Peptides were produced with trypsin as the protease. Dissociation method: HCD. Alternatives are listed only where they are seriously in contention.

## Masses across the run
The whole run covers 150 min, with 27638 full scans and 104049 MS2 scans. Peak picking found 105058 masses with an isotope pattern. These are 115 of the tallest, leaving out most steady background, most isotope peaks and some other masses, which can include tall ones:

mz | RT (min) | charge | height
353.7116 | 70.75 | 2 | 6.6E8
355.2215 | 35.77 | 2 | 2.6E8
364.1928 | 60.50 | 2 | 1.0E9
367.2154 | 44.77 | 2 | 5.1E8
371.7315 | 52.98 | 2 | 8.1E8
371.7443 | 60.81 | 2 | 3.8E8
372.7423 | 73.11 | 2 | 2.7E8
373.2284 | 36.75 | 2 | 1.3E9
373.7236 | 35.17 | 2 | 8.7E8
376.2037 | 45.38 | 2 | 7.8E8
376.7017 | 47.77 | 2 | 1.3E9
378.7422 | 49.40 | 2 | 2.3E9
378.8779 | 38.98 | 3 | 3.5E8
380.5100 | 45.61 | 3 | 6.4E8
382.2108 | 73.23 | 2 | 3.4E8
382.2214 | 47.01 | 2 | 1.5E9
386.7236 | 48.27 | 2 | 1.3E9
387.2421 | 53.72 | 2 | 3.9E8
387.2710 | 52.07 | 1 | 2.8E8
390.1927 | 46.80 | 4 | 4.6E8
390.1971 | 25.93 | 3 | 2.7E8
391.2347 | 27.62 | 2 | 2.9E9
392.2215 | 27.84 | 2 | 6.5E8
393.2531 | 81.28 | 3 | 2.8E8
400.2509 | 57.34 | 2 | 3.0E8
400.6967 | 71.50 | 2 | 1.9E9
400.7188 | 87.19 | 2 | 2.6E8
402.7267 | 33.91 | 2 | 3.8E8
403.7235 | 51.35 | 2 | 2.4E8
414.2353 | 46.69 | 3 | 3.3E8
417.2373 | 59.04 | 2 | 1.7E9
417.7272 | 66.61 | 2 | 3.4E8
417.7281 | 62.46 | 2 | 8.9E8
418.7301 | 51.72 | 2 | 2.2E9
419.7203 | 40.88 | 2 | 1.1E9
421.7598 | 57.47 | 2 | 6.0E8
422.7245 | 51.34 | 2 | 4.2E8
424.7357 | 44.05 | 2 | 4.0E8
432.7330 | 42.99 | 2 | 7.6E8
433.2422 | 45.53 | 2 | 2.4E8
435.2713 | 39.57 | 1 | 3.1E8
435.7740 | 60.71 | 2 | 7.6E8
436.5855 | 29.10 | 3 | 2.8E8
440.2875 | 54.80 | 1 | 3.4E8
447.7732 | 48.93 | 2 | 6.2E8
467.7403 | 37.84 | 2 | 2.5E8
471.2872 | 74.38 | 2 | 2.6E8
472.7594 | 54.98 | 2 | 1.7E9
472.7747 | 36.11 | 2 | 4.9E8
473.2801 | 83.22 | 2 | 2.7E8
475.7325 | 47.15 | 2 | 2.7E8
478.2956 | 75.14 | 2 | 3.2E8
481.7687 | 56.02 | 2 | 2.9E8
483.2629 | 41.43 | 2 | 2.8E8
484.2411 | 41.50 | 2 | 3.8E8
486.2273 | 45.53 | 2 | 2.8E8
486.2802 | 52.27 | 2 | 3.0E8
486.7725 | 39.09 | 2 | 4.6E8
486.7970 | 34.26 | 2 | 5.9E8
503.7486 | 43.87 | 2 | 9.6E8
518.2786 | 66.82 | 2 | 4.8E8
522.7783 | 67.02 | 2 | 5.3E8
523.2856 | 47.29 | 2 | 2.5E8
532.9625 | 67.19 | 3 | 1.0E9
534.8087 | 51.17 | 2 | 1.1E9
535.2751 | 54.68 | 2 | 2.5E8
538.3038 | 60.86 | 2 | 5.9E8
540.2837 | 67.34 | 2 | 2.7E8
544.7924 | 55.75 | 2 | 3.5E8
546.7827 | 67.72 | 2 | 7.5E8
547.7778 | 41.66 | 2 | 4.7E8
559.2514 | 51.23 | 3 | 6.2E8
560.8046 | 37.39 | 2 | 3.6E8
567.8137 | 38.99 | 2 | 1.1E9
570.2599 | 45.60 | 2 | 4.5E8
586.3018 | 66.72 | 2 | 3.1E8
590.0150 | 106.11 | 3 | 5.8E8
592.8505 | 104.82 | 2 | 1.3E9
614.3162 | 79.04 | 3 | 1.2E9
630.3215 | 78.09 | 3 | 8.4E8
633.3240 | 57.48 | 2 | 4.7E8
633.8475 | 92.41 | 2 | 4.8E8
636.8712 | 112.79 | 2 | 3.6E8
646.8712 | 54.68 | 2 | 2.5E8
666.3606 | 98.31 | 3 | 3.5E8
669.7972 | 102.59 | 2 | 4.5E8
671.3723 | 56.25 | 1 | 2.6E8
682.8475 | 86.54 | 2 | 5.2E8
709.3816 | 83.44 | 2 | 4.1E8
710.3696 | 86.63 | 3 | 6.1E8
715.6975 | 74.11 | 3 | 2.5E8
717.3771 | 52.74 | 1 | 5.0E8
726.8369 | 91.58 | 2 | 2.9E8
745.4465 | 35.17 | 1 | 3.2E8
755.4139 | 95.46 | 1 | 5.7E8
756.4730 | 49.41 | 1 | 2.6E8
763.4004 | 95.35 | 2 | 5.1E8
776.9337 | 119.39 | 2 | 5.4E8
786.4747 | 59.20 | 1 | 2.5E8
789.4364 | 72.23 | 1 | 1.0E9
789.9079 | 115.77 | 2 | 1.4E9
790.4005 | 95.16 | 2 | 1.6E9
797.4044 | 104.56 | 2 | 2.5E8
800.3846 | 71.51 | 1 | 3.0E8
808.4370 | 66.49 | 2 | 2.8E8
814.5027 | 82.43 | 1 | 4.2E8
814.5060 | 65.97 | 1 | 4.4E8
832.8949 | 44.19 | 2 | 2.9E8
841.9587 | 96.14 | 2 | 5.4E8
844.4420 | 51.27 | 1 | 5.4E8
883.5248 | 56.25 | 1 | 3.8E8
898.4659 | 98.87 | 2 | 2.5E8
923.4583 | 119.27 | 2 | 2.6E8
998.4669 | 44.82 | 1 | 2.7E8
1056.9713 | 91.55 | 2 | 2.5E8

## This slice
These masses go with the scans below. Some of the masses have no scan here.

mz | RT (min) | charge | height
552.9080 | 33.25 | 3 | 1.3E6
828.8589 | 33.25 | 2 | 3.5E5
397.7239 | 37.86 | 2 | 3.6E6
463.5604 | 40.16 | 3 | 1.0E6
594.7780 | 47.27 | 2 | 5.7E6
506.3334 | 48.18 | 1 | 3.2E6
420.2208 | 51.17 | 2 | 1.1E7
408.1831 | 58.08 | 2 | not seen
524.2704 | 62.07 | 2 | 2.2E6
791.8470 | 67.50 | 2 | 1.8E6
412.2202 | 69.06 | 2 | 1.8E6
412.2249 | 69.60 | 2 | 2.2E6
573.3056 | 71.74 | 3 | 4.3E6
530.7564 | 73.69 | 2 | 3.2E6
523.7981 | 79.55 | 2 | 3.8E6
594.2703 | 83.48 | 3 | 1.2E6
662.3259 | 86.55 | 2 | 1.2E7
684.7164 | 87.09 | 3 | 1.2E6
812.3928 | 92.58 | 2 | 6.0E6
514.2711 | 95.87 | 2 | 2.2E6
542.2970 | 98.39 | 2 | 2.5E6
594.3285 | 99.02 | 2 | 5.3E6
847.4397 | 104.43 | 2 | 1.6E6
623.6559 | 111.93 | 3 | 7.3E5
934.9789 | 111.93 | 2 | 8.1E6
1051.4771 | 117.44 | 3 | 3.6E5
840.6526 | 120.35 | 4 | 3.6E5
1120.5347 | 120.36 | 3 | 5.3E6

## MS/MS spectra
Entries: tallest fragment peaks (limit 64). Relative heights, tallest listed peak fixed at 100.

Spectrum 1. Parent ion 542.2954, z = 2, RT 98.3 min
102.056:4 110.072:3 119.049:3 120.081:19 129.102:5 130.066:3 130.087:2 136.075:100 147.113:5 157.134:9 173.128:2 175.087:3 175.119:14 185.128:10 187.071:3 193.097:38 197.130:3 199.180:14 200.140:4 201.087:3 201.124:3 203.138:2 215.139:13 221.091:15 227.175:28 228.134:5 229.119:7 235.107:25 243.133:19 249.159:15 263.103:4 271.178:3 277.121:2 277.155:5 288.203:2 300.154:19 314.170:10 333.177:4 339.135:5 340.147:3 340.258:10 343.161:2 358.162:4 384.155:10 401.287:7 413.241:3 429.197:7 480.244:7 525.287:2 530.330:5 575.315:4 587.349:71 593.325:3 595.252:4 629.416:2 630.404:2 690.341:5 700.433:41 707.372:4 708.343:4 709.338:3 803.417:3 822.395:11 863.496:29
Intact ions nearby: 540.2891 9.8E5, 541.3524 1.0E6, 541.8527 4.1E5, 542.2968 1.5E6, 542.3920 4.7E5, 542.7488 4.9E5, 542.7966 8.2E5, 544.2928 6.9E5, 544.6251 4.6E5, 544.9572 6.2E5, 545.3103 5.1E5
Peak labels: 175.119 -> y1, 288.203 -> y2, 401.287 -> y3, 530.330 -> y4, 587.349 -> y5, 700.433 -> y6, 863.496 -> y7, 221.091 -> b2, 384.155 -> b3, 271.178 -> y2-NH3, 193.097 -> a2, 187.071 -> int. GE, 199.180 -> int. IL-CO, 215.139 -> int. EI-CO, 227.175 -> int. IL, 243.133 -> int. EI, 249.159 -> int. YL-CO, 277.155 -> int. YL, 300.154 -> int. LGE, 413.241 -> int. LGEI, 102.056 -> imm E, 136.075 -> imm Y
Proposed sequence: GYYLGEILR
Certainty: 50%
Close rivals: GYYLGELLR [50%]

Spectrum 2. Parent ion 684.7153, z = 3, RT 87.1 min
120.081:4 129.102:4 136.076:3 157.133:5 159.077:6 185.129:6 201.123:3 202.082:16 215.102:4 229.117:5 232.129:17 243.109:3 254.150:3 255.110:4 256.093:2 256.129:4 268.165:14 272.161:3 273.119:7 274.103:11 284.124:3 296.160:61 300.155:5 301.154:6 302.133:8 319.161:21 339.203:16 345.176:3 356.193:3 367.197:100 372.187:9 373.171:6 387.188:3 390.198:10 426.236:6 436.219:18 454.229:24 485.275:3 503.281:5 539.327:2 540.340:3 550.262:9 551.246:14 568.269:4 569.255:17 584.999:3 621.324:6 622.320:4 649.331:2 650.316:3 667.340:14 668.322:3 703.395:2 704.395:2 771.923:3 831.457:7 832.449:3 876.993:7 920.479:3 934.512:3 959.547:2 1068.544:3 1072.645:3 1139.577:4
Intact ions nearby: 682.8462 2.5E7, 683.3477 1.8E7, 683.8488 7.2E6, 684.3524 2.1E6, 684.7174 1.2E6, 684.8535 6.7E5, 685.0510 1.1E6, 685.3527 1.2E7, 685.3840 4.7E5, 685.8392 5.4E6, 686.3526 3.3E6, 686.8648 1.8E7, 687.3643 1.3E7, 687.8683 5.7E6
Peak labels: 831.457 -> y8, 959.547 -> y9, 1072.645 -> y10, 771.923 -> y14++, 876.993 -> y16++, 584.999 -> y16+++, 934.512 -> y17++, 185.129 -> b2, 300.155 -> b3, 703.395 -> b13++, 129.102 -> y1-H2O, 157.133 -> a2, 272.161 -> a3
Proposed sequence: LADPLNNEIIKPSVNVSTK
Certainty: 90%

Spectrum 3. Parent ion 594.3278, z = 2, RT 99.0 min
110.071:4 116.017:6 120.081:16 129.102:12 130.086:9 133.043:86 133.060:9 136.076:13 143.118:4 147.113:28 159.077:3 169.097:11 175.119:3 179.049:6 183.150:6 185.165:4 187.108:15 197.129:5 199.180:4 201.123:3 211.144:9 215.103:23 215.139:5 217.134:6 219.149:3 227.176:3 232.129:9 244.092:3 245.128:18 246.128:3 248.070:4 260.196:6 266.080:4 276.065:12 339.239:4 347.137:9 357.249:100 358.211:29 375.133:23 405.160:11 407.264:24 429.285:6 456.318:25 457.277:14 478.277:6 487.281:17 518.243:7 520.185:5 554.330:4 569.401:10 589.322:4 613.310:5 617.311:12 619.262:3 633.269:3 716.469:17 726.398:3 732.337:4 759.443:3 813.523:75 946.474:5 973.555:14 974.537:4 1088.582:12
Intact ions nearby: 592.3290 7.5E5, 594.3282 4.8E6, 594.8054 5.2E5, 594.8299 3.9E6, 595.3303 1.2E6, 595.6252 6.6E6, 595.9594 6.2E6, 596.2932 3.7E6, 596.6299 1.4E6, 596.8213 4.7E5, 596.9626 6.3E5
Peak labels: 147.113 -> y1, 260.196 -> y2, 357.249 -> y3, 456.318 -> y4, 569.401 -> y5, 716.469 -> y6, 813.523 -> y7, 407.264 -> y7++, 973.555 -> y8, 487.281 -> y8++, 1088.582 -> y9, 215.103 -> b2, 375.133 -> b3, 732.337 -> b6, 129.102 -> y1-H2O, 130.086 -> y1-NH3, 339.239 -> y3-H2O, 187.108 -> a2, 347.137 -> a3, 183.150 -> int. PL-CO, 197.129 -> int. VP, 211.144 -> int. PL, 217.134 -> int. PF-CO, 245.128 -> int. PF, 248.070 -> int. DC[+57.0215]-CO, 276.065 -> int. DC[+57.0215], 358.211 -> int. PFI, 405.160 -> int. C[+57.0215]PF, 457.277 -> int. PFIV, 518.243 -> int. C[+57.0215]PFI, 520.185 -> int. DC[+57.0215]PF, 554.330 -> int. PFIVP, 120.081 -> imm F, 133.043 -> imm C(cam)
Proposed sequence: VDC[+57.0215]PFIVPLK
Certainty: 99%

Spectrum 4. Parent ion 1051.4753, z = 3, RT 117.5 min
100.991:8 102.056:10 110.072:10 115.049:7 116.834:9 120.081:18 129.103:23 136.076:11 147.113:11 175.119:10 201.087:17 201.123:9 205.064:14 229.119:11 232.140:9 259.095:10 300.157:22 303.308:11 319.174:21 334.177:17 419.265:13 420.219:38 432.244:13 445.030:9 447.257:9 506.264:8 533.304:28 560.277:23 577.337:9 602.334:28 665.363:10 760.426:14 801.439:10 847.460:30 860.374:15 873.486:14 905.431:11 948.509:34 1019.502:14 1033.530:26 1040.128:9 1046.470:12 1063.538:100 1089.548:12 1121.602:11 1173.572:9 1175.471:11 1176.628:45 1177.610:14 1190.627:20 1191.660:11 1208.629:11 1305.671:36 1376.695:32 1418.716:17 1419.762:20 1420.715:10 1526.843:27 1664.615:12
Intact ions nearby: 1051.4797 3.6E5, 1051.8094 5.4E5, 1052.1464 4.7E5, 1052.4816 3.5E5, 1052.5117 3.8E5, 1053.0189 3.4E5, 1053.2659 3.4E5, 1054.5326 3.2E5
Peak labels: 175.119 -> y1, 232.140 -> y2, 319.174 -> y3, 420.219 -> y4, 533.304 -> y5, 760.426 -> y7, 847.460 -> y8, 948.509 -> y9, 1063.538 -> y10, 1176.628 -> y11, 1305.671 -> y12, 1376.695 -> y13, 229.119 -> b2, 300.157 -> b3, 560.277 -> b5, 860.374 -> b8, 1175.471 -> b11, 201.123 -> a2, 201.087 -> int. AE, 205.064 -> int. M[+15.9949]G, 259.095 -> int. EE, 102.056 -> imm E
Proposed sequence: LDALM[+15.9949]GNEGEEEEDDLAEIDTSNIITSGR
Certainty: 99%

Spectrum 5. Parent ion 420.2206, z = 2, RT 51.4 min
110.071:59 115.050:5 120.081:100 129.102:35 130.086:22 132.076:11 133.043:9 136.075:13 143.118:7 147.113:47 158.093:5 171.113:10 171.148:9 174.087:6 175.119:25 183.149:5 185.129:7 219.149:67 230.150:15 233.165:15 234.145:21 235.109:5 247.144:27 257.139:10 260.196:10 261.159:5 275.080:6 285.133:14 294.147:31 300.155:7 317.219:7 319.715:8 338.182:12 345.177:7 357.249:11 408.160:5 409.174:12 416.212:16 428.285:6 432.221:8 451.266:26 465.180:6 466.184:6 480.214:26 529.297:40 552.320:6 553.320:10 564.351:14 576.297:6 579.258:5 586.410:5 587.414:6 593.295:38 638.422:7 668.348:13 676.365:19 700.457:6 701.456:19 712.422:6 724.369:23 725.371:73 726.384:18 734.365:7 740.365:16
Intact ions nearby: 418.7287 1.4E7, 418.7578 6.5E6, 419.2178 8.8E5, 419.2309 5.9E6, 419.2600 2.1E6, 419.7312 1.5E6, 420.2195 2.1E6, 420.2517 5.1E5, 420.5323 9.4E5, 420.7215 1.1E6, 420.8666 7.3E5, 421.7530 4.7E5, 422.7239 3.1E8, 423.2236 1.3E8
Peak labels: 147.113 -> y1, 294.147 -> y2, 409.174 -> y3, 480.214 -> y4, 593.295 -> y5, 740.365 -> y6, 247.144 -> b2, 129.102 -> y1-H2O, 130.086 -> y1-NH3, 230.150 -> y2-CH4SO, 345.177 -> y3-CH4SO, 416.212 -> y4-CH4SO, 529.297 -> y5-CH4SO, 676.365 -> y6-CH4SO, 219.149 -> a2, 300.155 -> int. LAD, 120.081 -> imm F
Proposed sequence: VFLADM[+15.9949]K
Certainty: 99%

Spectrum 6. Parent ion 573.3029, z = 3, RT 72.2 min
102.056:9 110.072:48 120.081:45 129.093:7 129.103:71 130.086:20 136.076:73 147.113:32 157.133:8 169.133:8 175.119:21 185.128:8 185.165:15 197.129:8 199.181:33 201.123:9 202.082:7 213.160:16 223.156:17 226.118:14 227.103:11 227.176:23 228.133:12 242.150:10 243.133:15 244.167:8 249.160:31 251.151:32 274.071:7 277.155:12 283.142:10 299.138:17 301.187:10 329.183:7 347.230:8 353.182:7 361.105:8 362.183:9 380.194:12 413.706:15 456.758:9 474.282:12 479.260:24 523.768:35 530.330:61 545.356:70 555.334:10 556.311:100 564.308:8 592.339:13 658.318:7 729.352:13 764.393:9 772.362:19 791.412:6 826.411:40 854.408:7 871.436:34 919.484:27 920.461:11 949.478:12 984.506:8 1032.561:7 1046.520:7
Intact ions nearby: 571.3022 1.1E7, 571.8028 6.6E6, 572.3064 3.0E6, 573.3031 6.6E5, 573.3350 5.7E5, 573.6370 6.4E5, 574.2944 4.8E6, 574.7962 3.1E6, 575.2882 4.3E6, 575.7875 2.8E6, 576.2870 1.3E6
Peak labels: 147.113 -> y1, 729.352 -> y6, 826.411 -> y7, 413.706 -> y7++, 251.151 -> b2, 380.194 -> b3, 479.260 -> b4, 592.339 -> b5, 764.393 -> b7, 129.103 -> y1-H2O, 130.086 -> y1-NH3, 277.155 -> y2-NH3, 362.183 -> b3-H2O, 223.156 -> a2, 102.056 -> imm E, 110.072 -> imm H, 120.081 -> imm F
Proposed sequence: HLEVIGDKPSFNSFK
Certainty: 99%

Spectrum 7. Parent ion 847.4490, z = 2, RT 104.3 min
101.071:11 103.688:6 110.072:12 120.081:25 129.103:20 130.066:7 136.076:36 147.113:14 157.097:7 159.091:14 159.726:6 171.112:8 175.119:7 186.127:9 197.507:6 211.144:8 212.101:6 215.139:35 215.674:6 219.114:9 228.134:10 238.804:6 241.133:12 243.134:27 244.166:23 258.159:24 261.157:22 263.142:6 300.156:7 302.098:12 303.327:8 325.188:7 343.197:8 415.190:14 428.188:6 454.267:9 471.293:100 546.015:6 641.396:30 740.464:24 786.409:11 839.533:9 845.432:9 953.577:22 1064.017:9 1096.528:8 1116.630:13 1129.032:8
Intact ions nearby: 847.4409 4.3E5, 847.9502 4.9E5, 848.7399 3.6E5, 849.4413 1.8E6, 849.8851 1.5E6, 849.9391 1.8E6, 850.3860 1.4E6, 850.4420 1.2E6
Peak labels: 147.113 -> y1, 261.157 -> y2, 471.293 -> y4, 641.396 -> y6, 740.464 -> y7, 839.533 -> y8, 953.577 -> y9, 1116.630 -> y10, 243.134 -> b2, 300.156 -> b3, 129.103 -> y1-H2O, 454.267 -> y4-NH3, 215.139 -> a2, 157.097 -> int. VG, 171.112 -> int. GL, 211.144 -> int. LP, 228.134 -> int. LN, 302.098 -> int. EGD, 325.188 -> int. PLN, 136.076 -> imm Y
Proposed sequence: IEGDYYNVVGLPLNK
Certainty: 99%

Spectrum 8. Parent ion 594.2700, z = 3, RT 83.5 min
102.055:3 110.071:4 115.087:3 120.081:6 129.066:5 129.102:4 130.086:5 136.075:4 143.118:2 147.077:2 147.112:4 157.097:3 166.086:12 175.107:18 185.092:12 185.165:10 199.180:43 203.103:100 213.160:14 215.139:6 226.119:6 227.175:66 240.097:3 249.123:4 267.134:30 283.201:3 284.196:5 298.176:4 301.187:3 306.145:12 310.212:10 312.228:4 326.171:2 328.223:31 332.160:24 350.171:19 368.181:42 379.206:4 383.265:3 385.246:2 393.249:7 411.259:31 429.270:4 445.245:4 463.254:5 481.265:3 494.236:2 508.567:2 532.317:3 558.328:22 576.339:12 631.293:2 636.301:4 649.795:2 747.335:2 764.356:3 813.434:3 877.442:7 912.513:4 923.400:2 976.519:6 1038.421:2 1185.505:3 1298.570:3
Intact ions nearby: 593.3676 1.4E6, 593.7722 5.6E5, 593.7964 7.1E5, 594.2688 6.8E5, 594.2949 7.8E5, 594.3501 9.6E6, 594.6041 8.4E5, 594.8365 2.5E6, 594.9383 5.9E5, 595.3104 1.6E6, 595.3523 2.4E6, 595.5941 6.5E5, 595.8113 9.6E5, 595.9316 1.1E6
Peak labels: 379.206 -> y3, 494.236 -> y4, 631.293 -> y5, 923.400 -> y7, 1038.421 -> y8, 1185.505 -> y9, 1298.570 -> y10, 649.795 -> y10++, 508.567 -> y12+++, 240.097 -> b2-H2O, 102.055 -> a1, 110.071 -> imm H, 120.081 -> imm F, 136.075 -> imm Y
Proposed sequence: EQPQLFDEYHDGFR
Certainty: 90%

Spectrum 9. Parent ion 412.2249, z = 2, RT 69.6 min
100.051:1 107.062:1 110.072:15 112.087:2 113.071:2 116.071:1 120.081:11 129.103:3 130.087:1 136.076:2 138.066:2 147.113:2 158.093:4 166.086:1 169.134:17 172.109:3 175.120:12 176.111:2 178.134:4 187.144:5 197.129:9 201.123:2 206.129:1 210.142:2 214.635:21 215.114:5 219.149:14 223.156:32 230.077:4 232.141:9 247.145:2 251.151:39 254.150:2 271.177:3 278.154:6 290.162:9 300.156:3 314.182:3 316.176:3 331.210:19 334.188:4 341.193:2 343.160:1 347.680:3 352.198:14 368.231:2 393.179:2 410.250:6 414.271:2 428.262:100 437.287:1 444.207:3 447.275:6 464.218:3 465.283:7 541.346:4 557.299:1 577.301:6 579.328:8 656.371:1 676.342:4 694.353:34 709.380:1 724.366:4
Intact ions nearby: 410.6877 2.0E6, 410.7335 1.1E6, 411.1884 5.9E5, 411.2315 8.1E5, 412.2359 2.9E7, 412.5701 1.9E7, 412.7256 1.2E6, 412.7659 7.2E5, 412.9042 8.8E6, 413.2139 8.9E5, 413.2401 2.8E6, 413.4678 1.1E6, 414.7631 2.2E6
Compared with scan 5, the neutral mass is about 15.99 Da lighter. The peaks in common include that scan's b2 and y1. Shifted by that mass: that scan's y2 to 278.154, y3 to 393.179, y4 to 464.218, y5 to 577.301, y6 to 724.366.
Peak labels: 147.113 -> y1, 278.154 -> y2, 393.179 -> y3, 464.218 -> y4, 577.301 -> y5, 724.366 -> y6, 247.145 -> b2, 129.103 -> y1-H2O, 130.087 -> y1-NH3, 219.149 -> a2, 120.081 -> imm F
Proposed sequence: VFLADMK
Certainty: 90%

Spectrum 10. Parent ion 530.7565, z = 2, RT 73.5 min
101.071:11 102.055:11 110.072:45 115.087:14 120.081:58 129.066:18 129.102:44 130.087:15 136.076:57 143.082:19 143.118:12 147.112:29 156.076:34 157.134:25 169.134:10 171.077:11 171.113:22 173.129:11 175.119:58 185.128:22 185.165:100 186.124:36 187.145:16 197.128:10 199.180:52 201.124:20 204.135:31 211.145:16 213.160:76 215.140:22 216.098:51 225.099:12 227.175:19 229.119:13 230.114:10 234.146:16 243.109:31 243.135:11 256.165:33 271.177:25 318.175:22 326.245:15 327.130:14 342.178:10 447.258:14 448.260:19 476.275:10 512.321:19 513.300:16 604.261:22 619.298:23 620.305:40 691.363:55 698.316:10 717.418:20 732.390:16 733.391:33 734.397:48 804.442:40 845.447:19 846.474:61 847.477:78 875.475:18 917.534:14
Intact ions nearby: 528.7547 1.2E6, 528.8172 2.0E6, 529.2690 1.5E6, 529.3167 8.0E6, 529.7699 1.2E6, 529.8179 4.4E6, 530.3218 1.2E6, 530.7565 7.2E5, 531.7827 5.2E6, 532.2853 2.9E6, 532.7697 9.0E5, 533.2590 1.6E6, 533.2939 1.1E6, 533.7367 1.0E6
Peak labels: 156.076 -> y1, 243.109 -> y2, 342.178 -> y3, 604.261 -> y5, 216.098 -> b2, 225.099 -> y2-H2O, 327.130 -> b4-NH3, 110.072 -> imm H, 120.081 -> imm F
Proposed sequence: TNAGLFDVSH
Certainty: 70%
Close rivals: something else [30%]

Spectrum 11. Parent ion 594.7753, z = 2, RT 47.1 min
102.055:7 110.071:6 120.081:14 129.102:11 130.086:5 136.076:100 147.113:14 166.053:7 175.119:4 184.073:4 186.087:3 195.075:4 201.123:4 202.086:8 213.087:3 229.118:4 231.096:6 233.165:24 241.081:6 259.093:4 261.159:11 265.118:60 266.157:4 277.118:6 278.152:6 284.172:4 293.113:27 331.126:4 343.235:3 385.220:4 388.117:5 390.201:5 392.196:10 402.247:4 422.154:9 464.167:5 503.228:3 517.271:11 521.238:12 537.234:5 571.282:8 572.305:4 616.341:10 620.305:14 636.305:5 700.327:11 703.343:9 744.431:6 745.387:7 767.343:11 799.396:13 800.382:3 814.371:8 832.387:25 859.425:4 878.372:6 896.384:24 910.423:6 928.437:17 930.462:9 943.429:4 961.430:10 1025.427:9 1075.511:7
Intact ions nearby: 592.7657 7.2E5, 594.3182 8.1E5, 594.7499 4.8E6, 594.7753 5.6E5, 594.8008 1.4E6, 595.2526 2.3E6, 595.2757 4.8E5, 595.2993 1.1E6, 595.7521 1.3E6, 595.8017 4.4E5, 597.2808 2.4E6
Peak labels: 175.119 -> y1, 402.247 -> y3, 517.271 -> y4, 616.341 -> y5, 745.387 -> y6, 859.425 -> y7, 930.462 -> y8, 259.093 -> b2, 385.220 -> y3-NH3, 241.081 -> b2-H2O, 102.055 -> a1, 231.096 -> a2
Proposed sequence: EEANEVDNLR
Certainty: 90%

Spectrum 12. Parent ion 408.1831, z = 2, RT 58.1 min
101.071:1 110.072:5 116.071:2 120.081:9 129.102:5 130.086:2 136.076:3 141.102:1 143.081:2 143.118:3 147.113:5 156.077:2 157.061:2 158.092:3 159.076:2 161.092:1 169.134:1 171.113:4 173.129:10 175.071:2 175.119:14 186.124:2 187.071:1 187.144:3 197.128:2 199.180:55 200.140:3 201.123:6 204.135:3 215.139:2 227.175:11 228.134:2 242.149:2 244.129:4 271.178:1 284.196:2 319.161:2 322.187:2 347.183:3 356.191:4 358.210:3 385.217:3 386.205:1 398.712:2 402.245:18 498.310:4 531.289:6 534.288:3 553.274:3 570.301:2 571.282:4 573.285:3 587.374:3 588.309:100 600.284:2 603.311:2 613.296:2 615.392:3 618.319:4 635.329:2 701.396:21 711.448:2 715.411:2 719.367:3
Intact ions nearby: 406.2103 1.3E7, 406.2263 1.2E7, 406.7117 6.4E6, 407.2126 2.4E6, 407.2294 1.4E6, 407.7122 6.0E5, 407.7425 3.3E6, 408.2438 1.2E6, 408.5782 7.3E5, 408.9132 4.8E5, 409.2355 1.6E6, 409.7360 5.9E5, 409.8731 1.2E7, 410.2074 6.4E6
Peak labels: 147.113 -> y1, 204.135 -> y2, 319.161 -> y3, 613.296 -> y5, 129.102 -> y1-H2O, 130.086 -> y1-NH3, 186.124 -> y2-H2O, 175.071 -> a2, 120.081 -> imm F
Proposed sequence: SDFFDGK
Certainty: 70%
Close rivals: something else [30%]

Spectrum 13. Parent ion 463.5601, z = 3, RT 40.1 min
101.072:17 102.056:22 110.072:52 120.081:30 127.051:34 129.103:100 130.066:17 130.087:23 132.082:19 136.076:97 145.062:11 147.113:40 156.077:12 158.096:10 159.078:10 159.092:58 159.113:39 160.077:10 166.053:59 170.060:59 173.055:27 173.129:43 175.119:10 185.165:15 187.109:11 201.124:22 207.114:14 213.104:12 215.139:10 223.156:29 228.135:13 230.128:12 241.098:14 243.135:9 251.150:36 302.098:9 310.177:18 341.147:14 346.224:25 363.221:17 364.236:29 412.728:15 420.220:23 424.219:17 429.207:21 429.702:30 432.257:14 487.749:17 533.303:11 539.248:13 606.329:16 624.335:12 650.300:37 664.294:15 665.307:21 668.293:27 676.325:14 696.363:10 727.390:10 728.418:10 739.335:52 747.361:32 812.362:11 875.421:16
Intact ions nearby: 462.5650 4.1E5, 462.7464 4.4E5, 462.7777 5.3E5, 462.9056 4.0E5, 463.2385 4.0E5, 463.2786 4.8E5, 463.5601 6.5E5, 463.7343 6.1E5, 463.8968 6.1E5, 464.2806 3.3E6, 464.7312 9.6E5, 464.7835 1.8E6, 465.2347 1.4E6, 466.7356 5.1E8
Peak labels: 147.113 -> y1, 432.257 -> y3, 676.325 -> y5, 747.361 -> y6, 875.421 -> y7, 487.749 -> y8++, 173.055 -> b2, 302.098 -> b3, 129.103 -> y1-H2O, 130.087 -> y1-NH3, 429.207 -> y7-H2O++, 429.702 -> y7-NH3++, 145.062 -> a2, 101.072 -> imm Q, 102.056 -> imm E
Proposed sequence: GDELVQAEDERK
Certainty: 99%

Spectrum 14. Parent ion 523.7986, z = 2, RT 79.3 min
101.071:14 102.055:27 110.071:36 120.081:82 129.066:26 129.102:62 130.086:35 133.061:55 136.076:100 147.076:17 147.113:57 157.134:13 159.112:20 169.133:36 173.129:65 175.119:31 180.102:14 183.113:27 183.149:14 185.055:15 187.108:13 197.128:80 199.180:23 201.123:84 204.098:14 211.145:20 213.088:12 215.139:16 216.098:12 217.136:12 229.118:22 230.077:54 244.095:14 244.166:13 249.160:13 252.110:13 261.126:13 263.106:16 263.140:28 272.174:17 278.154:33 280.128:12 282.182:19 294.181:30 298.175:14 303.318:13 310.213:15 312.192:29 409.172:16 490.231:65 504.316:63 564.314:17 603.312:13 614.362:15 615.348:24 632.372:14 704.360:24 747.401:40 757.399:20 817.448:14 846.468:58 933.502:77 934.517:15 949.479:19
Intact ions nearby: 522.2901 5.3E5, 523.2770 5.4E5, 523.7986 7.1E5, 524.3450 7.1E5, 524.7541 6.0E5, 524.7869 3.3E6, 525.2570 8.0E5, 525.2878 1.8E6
Peak labels: 147.113 -> y1, 294.181 -> y2, 504.316 -> y4, 632.372 -> y5, 747.401 -> y6, 846.468 -> y7, 933.502 -> y8, 201.123 -> b2, 129.102 -> y1-H2O, 130.086 -> y1-NH3, 615.348 -> y5-NH3, 183.113 -> b2-H2O, 282.182 -> b3-H2O, 173.129 -> a2, 101.071 -> imm Q, 120.081 -> imm F
Proposed sequence: ISVDQPIFK
Certainty: 99%

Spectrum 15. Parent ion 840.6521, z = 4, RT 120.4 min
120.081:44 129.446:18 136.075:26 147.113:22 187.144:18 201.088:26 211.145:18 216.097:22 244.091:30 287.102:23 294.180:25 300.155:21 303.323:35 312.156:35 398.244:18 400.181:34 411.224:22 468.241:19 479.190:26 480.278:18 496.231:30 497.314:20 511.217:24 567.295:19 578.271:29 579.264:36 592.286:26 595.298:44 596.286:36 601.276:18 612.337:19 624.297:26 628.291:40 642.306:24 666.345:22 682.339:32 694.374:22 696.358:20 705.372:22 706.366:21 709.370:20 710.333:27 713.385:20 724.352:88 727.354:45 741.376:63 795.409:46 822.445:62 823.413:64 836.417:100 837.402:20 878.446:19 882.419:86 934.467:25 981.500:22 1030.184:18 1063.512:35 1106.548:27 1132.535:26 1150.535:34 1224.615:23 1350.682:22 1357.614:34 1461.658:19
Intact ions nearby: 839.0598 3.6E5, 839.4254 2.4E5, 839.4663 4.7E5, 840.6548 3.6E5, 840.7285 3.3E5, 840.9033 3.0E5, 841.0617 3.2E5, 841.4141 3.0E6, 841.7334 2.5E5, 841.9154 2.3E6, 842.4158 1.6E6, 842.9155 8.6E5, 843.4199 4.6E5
Peak labels: 147.113 -> y1, 294.180 -> y2, 666.345 -> y6, 882.419 -> y8, 981.500 -> y9, 1357.614 -> y13, 211.145 -> b2, 934.467 -> b9, 1063.512 -> b10, 1150.535 -> b11, 1132.535 -> b11-H2O, 244.091 -> int. GGE, 300.155 -> int. AVE, 312.156 -> int. PVD, 411.224 -> int. PVDV, 120.081 -> imm F, 136.075 -> imm Y
Proposed sequence: IPAVEYFGGESPVDVQSQVDSSSVSEDSAVFK
Certainty: 90%

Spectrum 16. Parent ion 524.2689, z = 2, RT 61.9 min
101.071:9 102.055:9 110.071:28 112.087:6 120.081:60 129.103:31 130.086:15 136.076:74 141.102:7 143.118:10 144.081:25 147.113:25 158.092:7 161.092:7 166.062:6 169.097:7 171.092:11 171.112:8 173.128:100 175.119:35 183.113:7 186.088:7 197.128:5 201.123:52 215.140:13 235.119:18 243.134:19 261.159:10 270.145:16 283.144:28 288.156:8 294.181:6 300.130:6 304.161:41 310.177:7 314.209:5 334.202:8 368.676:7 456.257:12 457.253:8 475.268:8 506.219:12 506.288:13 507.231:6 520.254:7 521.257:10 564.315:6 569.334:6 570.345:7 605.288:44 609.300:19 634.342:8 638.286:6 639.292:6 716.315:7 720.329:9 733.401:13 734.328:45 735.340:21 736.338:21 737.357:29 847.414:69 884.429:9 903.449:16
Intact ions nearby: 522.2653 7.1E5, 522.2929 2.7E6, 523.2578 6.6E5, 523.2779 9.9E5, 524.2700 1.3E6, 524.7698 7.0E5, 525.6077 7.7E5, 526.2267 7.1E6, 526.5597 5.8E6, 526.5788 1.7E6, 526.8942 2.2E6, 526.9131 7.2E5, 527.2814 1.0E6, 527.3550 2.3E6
Peak labels: 175.119 -> y1, 304.161 -> y2, 506.219 -> y4, 605.288 -> y5, 734.328 -> y6, 847.414 -> y7, 201.123 -> b2, 314.209 -> b3, 158.092 -> y1-NH3, 716.315 -> y6-H2O, 183.113 -> b2-H2O, 173.128 -> a2, 102.055 -> imm E, 112.087 -> imm R-NH3
Proposed sequence: SILEVSDER
Certainty: 99%

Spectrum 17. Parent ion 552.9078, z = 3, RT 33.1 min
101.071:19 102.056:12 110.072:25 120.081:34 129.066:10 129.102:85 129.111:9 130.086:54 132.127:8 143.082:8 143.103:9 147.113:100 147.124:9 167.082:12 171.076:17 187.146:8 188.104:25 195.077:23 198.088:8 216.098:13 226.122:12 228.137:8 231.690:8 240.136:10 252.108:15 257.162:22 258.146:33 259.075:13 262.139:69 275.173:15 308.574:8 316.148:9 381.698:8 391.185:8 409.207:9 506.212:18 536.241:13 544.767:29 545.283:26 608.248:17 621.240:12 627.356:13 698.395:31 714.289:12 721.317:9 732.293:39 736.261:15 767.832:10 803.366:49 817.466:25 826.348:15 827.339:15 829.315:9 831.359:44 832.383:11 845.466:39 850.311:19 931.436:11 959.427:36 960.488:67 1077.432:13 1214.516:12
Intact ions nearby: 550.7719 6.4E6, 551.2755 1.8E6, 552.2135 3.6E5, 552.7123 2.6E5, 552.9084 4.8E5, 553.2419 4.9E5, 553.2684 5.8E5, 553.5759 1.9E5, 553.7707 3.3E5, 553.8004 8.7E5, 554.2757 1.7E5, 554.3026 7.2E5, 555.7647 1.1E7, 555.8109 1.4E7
Peak labels: 147.113 -> y1, 262.139 -> y2, 391.185 -> y3, 506.212 -> y4, 621.240 -> y5, 736.261 -> y6, 850.311 -> y7, 1077.432 -> y9, 721.317 -> y12++, 216.098 -> b2, 129.102 -> y1-H2O, 130.086 -> y1-NH3, 198.088 -> b2-H2O, 188.104 -> a2, 102.056 -> imm E, 110.072 -> imm H
Proposed sequence: NTINHNLNDDDEDK
Certainty: 99%

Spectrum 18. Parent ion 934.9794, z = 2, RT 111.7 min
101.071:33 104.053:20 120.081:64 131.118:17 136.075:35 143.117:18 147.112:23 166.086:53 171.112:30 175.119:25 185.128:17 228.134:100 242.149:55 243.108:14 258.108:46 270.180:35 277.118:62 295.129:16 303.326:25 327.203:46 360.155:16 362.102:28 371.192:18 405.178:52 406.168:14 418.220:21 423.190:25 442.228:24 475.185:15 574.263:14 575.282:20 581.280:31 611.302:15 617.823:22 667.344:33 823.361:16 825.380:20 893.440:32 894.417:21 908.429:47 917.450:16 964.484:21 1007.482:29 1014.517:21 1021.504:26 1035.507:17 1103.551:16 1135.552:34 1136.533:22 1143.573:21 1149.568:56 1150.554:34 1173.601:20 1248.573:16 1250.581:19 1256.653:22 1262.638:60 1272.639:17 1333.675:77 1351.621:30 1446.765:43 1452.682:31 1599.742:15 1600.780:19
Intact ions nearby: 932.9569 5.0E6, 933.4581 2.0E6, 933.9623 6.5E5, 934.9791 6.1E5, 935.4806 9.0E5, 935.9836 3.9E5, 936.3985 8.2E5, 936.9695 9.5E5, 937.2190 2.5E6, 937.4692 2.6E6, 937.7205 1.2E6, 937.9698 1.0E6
Peak labels: 175.119 -> y1, 418.220 -> y3, 581.280 -> y4, 908.429 -> y7, 1021.504 -> y8, 1135.552 -> y9, 1250.581 -> y10, 1351.621 -> y11, 1452.682 -> y12, 1599.742 -> y13, 171.112 -> b2, 270.180 -> b3, 143.117 -> a2, 120.081 -> imm F, 136.075 -> imm Y
Proposed sequence: GIVFTTDNINNVYGWR
Certainty: 90%

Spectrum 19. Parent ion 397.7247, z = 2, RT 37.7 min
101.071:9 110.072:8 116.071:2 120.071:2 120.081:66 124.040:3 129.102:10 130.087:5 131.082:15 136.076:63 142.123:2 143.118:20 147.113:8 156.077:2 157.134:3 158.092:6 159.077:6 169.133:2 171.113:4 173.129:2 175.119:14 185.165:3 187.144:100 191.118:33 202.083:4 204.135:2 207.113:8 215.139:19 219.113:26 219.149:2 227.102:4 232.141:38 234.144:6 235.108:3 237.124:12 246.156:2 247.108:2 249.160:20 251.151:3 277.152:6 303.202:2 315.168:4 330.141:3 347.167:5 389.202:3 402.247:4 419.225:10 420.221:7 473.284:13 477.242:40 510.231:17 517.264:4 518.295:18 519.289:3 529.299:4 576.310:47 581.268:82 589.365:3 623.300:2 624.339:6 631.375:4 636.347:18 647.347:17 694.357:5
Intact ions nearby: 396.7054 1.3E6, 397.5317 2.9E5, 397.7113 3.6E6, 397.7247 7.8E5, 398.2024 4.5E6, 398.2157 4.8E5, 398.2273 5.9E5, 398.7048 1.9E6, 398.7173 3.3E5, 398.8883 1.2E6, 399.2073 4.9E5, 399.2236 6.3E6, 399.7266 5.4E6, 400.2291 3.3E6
Peak labels: 147.113 -> y1, 234.144 -> y2, 419.225 -> y5, 518.295 -> y6, 631.375 -> y7, 277.152 -> b2, 129.102 -> y1-H2O, 130.087 -> y1-NH3, 249.160 -> a2, 136.076 -> imm Y
Proposed sequence: YLVGGASK
Certainty: 99%

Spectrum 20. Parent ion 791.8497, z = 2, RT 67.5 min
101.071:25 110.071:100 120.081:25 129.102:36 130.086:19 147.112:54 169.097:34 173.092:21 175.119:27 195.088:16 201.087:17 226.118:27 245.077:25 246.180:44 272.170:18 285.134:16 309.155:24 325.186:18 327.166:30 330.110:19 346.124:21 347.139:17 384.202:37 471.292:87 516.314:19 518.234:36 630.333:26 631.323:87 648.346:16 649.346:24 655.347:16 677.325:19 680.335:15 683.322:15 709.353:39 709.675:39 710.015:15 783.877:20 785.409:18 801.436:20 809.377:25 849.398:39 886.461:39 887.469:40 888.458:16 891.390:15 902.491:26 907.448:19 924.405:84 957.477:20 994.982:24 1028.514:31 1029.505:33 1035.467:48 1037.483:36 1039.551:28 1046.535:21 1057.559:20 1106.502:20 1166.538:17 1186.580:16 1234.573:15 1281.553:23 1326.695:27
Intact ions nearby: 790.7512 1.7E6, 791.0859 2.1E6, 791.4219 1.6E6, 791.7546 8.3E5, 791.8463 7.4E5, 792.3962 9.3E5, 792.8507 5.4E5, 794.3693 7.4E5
Peak labels: 175.119 -> y1, 680.335 -> y5, 809.377 -> y6, 924.405 -> y7, 1037.483 -> y8, 1166.538 -> y9, 1281.553 -> y10, 201.087 -> b2, 173.092 -> a2
Proposed sequence: EATDEIDEEYNVR
Certainty: 90%

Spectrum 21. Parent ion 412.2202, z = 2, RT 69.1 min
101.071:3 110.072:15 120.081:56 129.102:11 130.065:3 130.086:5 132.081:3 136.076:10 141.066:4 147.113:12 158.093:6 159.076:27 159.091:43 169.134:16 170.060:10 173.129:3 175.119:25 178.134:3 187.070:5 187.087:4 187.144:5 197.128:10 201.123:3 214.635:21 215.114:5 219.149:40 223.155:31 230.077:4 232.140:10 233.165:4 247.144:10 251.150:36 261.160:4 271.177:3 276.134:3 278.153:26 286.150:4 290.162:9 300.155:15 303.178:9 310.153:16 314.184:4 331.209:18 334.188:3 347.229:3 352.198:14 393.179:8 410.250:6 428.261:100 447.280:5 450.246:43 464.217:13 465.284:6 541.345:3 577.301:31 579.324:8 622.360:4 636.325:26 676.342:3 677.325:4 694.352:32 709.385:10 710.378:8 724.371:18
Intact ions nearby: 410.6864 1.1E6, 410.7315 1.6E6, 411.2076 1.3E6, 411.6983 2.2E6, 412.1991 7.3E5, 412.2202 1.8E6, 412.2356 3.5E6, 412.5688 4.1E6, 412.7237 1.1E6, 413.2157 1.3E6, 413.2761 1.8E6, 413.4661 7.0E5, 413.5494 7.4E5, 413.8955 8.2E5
The same precursor as scan 9. Recurring here: that scan's b2, y1, y2, y3, y4, y5 and y6.
Peak labels: 147.113 -> y1, 278.153 -> y2, 393.179 -> y3, 464.217 -> y4, 577.301 -> y5, 724.371 -> y6, 247.144 -> b2, 129.102 -> y1-H2O, 130.086 -> y1-NH3, 219.149 -> a2, 300.155 -> int. LAD, 120.081 -> imm F
Proposed sequence: VFLADMK
Certainty: 99%

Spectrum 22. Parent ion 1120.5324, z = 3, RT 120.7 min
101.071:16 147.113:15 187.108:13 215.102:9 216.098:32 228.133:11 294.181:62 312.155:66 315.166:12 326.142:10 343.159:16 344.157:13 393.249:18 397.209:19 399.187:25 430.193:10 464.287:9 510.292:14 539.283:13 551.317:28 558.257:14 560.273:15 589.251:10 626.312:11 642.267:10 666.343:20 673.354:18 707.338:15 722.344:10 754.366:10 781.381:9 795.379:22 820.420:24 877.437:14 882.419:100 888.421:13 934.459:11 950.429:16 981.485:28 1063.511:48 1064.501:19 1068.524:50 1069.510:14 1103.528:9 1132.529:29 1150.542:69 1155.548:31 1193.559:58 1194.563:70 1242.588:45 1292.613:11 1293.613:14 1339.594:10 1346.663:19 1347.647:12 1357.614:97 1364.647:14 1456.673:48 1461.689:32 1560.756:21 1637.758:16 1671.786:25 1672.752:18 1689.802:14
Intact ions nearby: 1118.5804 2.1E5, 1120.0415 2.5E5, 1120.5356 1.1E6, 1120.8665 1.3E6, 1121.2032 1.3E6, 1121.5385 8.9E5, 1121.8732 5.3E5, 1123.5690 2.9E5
The same neutral mass as scan 15, in a different charge state and at about the same time. The peaks in common include that scan's b10, b11, y1, y2, y6, y8, y9 and y13.
Peak labels: 147.113 -> y1, 294.181 -> y2, 393.249 -> y3, 464.287 -> y4, 551.317 -> y5, 666.343 -> y6, 795.379 -> y7, 882.419 -> y8, 981.485 -> y9, 1068.524 -> y10, 1155.548 -> y11, 1242.588 -> y12, 1357.614 -> y13, 1456.673 -> y14, 1671.786 -> y16, 510.292 -> b5, 673.354 -> b6, 820.420 -> b7, 877.437 -> b8, 934.459 -> b9, 1063.511 -> b10, 1150.542 -> b11, 1346.663 -> b13, 1461.689 -> b14, 1560.756 -> b15, 1339.594 -> y13-H2O, 1132.529 -> b11-H2O, 187.108 -> int. SV, 215.102 -> int. VD, 216.098 -> int. QS, 228.133 -> int. VQ, 312.155 -> int. PVD, 315.166 -> int. VQS, 343.159 -> int. DVQ, 344.157 -> int. QSQ, 397.209 -> int. PAVE, 399.187 -> int. SPVD, 430.193 -> int. DVQS, 539.283 -> int. PVDVQ, 560.273 -> int. PAVEY, 626.312 -> int. PVDVQS, 707.338 -> int. PAVEYF, 101.071 -> imm Q
Proposed sequence: IPAVEYFGGESPVDVQSQVDSSSVSEDSAVFK
Certainty: 99%

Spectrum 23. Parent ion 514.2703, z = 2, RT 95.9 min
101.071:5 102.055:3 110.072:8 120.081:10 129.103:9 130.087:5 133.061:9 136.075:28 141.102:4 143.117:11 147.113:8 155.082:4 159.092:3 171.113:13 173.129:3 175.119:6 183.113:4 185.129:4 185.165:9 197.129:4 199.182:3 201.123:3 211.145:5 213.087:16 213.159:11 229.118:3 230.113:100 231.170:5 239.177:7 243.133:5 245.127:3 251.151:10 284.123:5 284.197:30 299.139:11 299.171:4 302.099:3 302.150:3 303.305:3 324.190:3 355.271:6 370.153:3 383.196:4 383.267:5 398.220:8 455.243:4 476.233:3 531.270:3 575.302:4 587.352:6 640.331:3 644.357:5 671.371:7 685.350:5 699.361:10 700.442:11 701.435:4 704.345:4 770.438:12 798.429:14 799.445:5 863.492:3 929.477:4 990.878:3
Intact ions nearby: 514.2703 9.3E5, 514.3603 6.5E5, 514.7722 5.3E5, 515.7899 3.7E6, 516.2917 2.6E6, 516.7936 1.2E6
Peak labels: 133.061 -> y1, 230.113 -> y2, 251.151 -> b2, 398.220 -> b3, 455.243 -> b4, 699.361 -> b6, 798.429 -> b7, 213.087 -> y2-NH3, 671.371 -> a6, 770.438 -> a7, 302.150 -> int. FGP, 110.072 -> imm H, 120.081 -> imm F
Proposed sequence: LHFGPFVPN
Certainty: 99%

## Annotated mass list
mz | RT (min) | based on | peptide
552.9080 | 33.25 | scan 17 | NTINHNLNDDDEDK
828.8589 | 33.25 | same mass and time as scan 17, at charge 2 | NTINHNLNDDDEDK
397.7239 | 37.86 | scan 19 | YLVGGASK
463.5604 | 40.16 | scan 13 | GDELVQAEDERK
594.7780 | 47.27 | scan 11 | EEANEVDNLR
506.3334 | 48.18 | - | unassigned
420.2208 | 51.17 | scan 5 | VFLADM[+15.9949]K
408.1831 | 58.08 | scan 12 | SDFFDGK (uncertain)
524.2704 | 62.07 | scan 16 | SILEVSDER
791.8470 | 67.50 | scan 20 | EATDEIDEEYNVR
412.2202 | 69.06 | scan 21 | VFLADMK
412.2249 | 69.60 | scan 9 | VFLADMK
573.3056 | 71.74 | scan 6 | HLEVIGDKPSFNSFK
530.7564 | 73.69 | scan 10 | TNAGLFDVSH (uncertain)
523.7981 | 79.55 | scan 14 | ISVDQPIFK
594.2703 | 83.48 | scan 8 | EQPQLFDEYHDGFR
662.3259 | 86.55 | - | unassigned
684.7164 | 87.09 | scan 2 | LADPLNNEIIKPSVNVSTK
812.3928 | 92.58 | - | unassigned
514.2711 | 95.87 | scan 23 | LHFGPFVPN
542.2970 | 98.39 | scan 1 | GYYLGEILR (I or L uncertain)
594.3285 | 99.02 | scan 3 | VDC[+57.0215]PFIVPLK
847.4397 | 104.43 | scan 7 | IEGDYYNVVGLPLNK
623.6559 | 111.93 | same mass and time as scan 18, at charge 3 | GIVFTTDNINNVYGWR
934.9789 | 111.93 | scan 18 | GIVFTTDNINNVYGWR
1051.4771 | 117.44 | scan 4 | LDALM[+15.9949]GNEGEEEEDDLAEIDTSNIITSGR
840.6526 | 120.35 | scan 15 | IPAVEYFGGESPVDVQSQVDSSSVSEDSAVFK
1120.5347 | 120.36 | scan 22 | IPAVEYFGGESPVDVQSQVDSSSVSEDSAVFK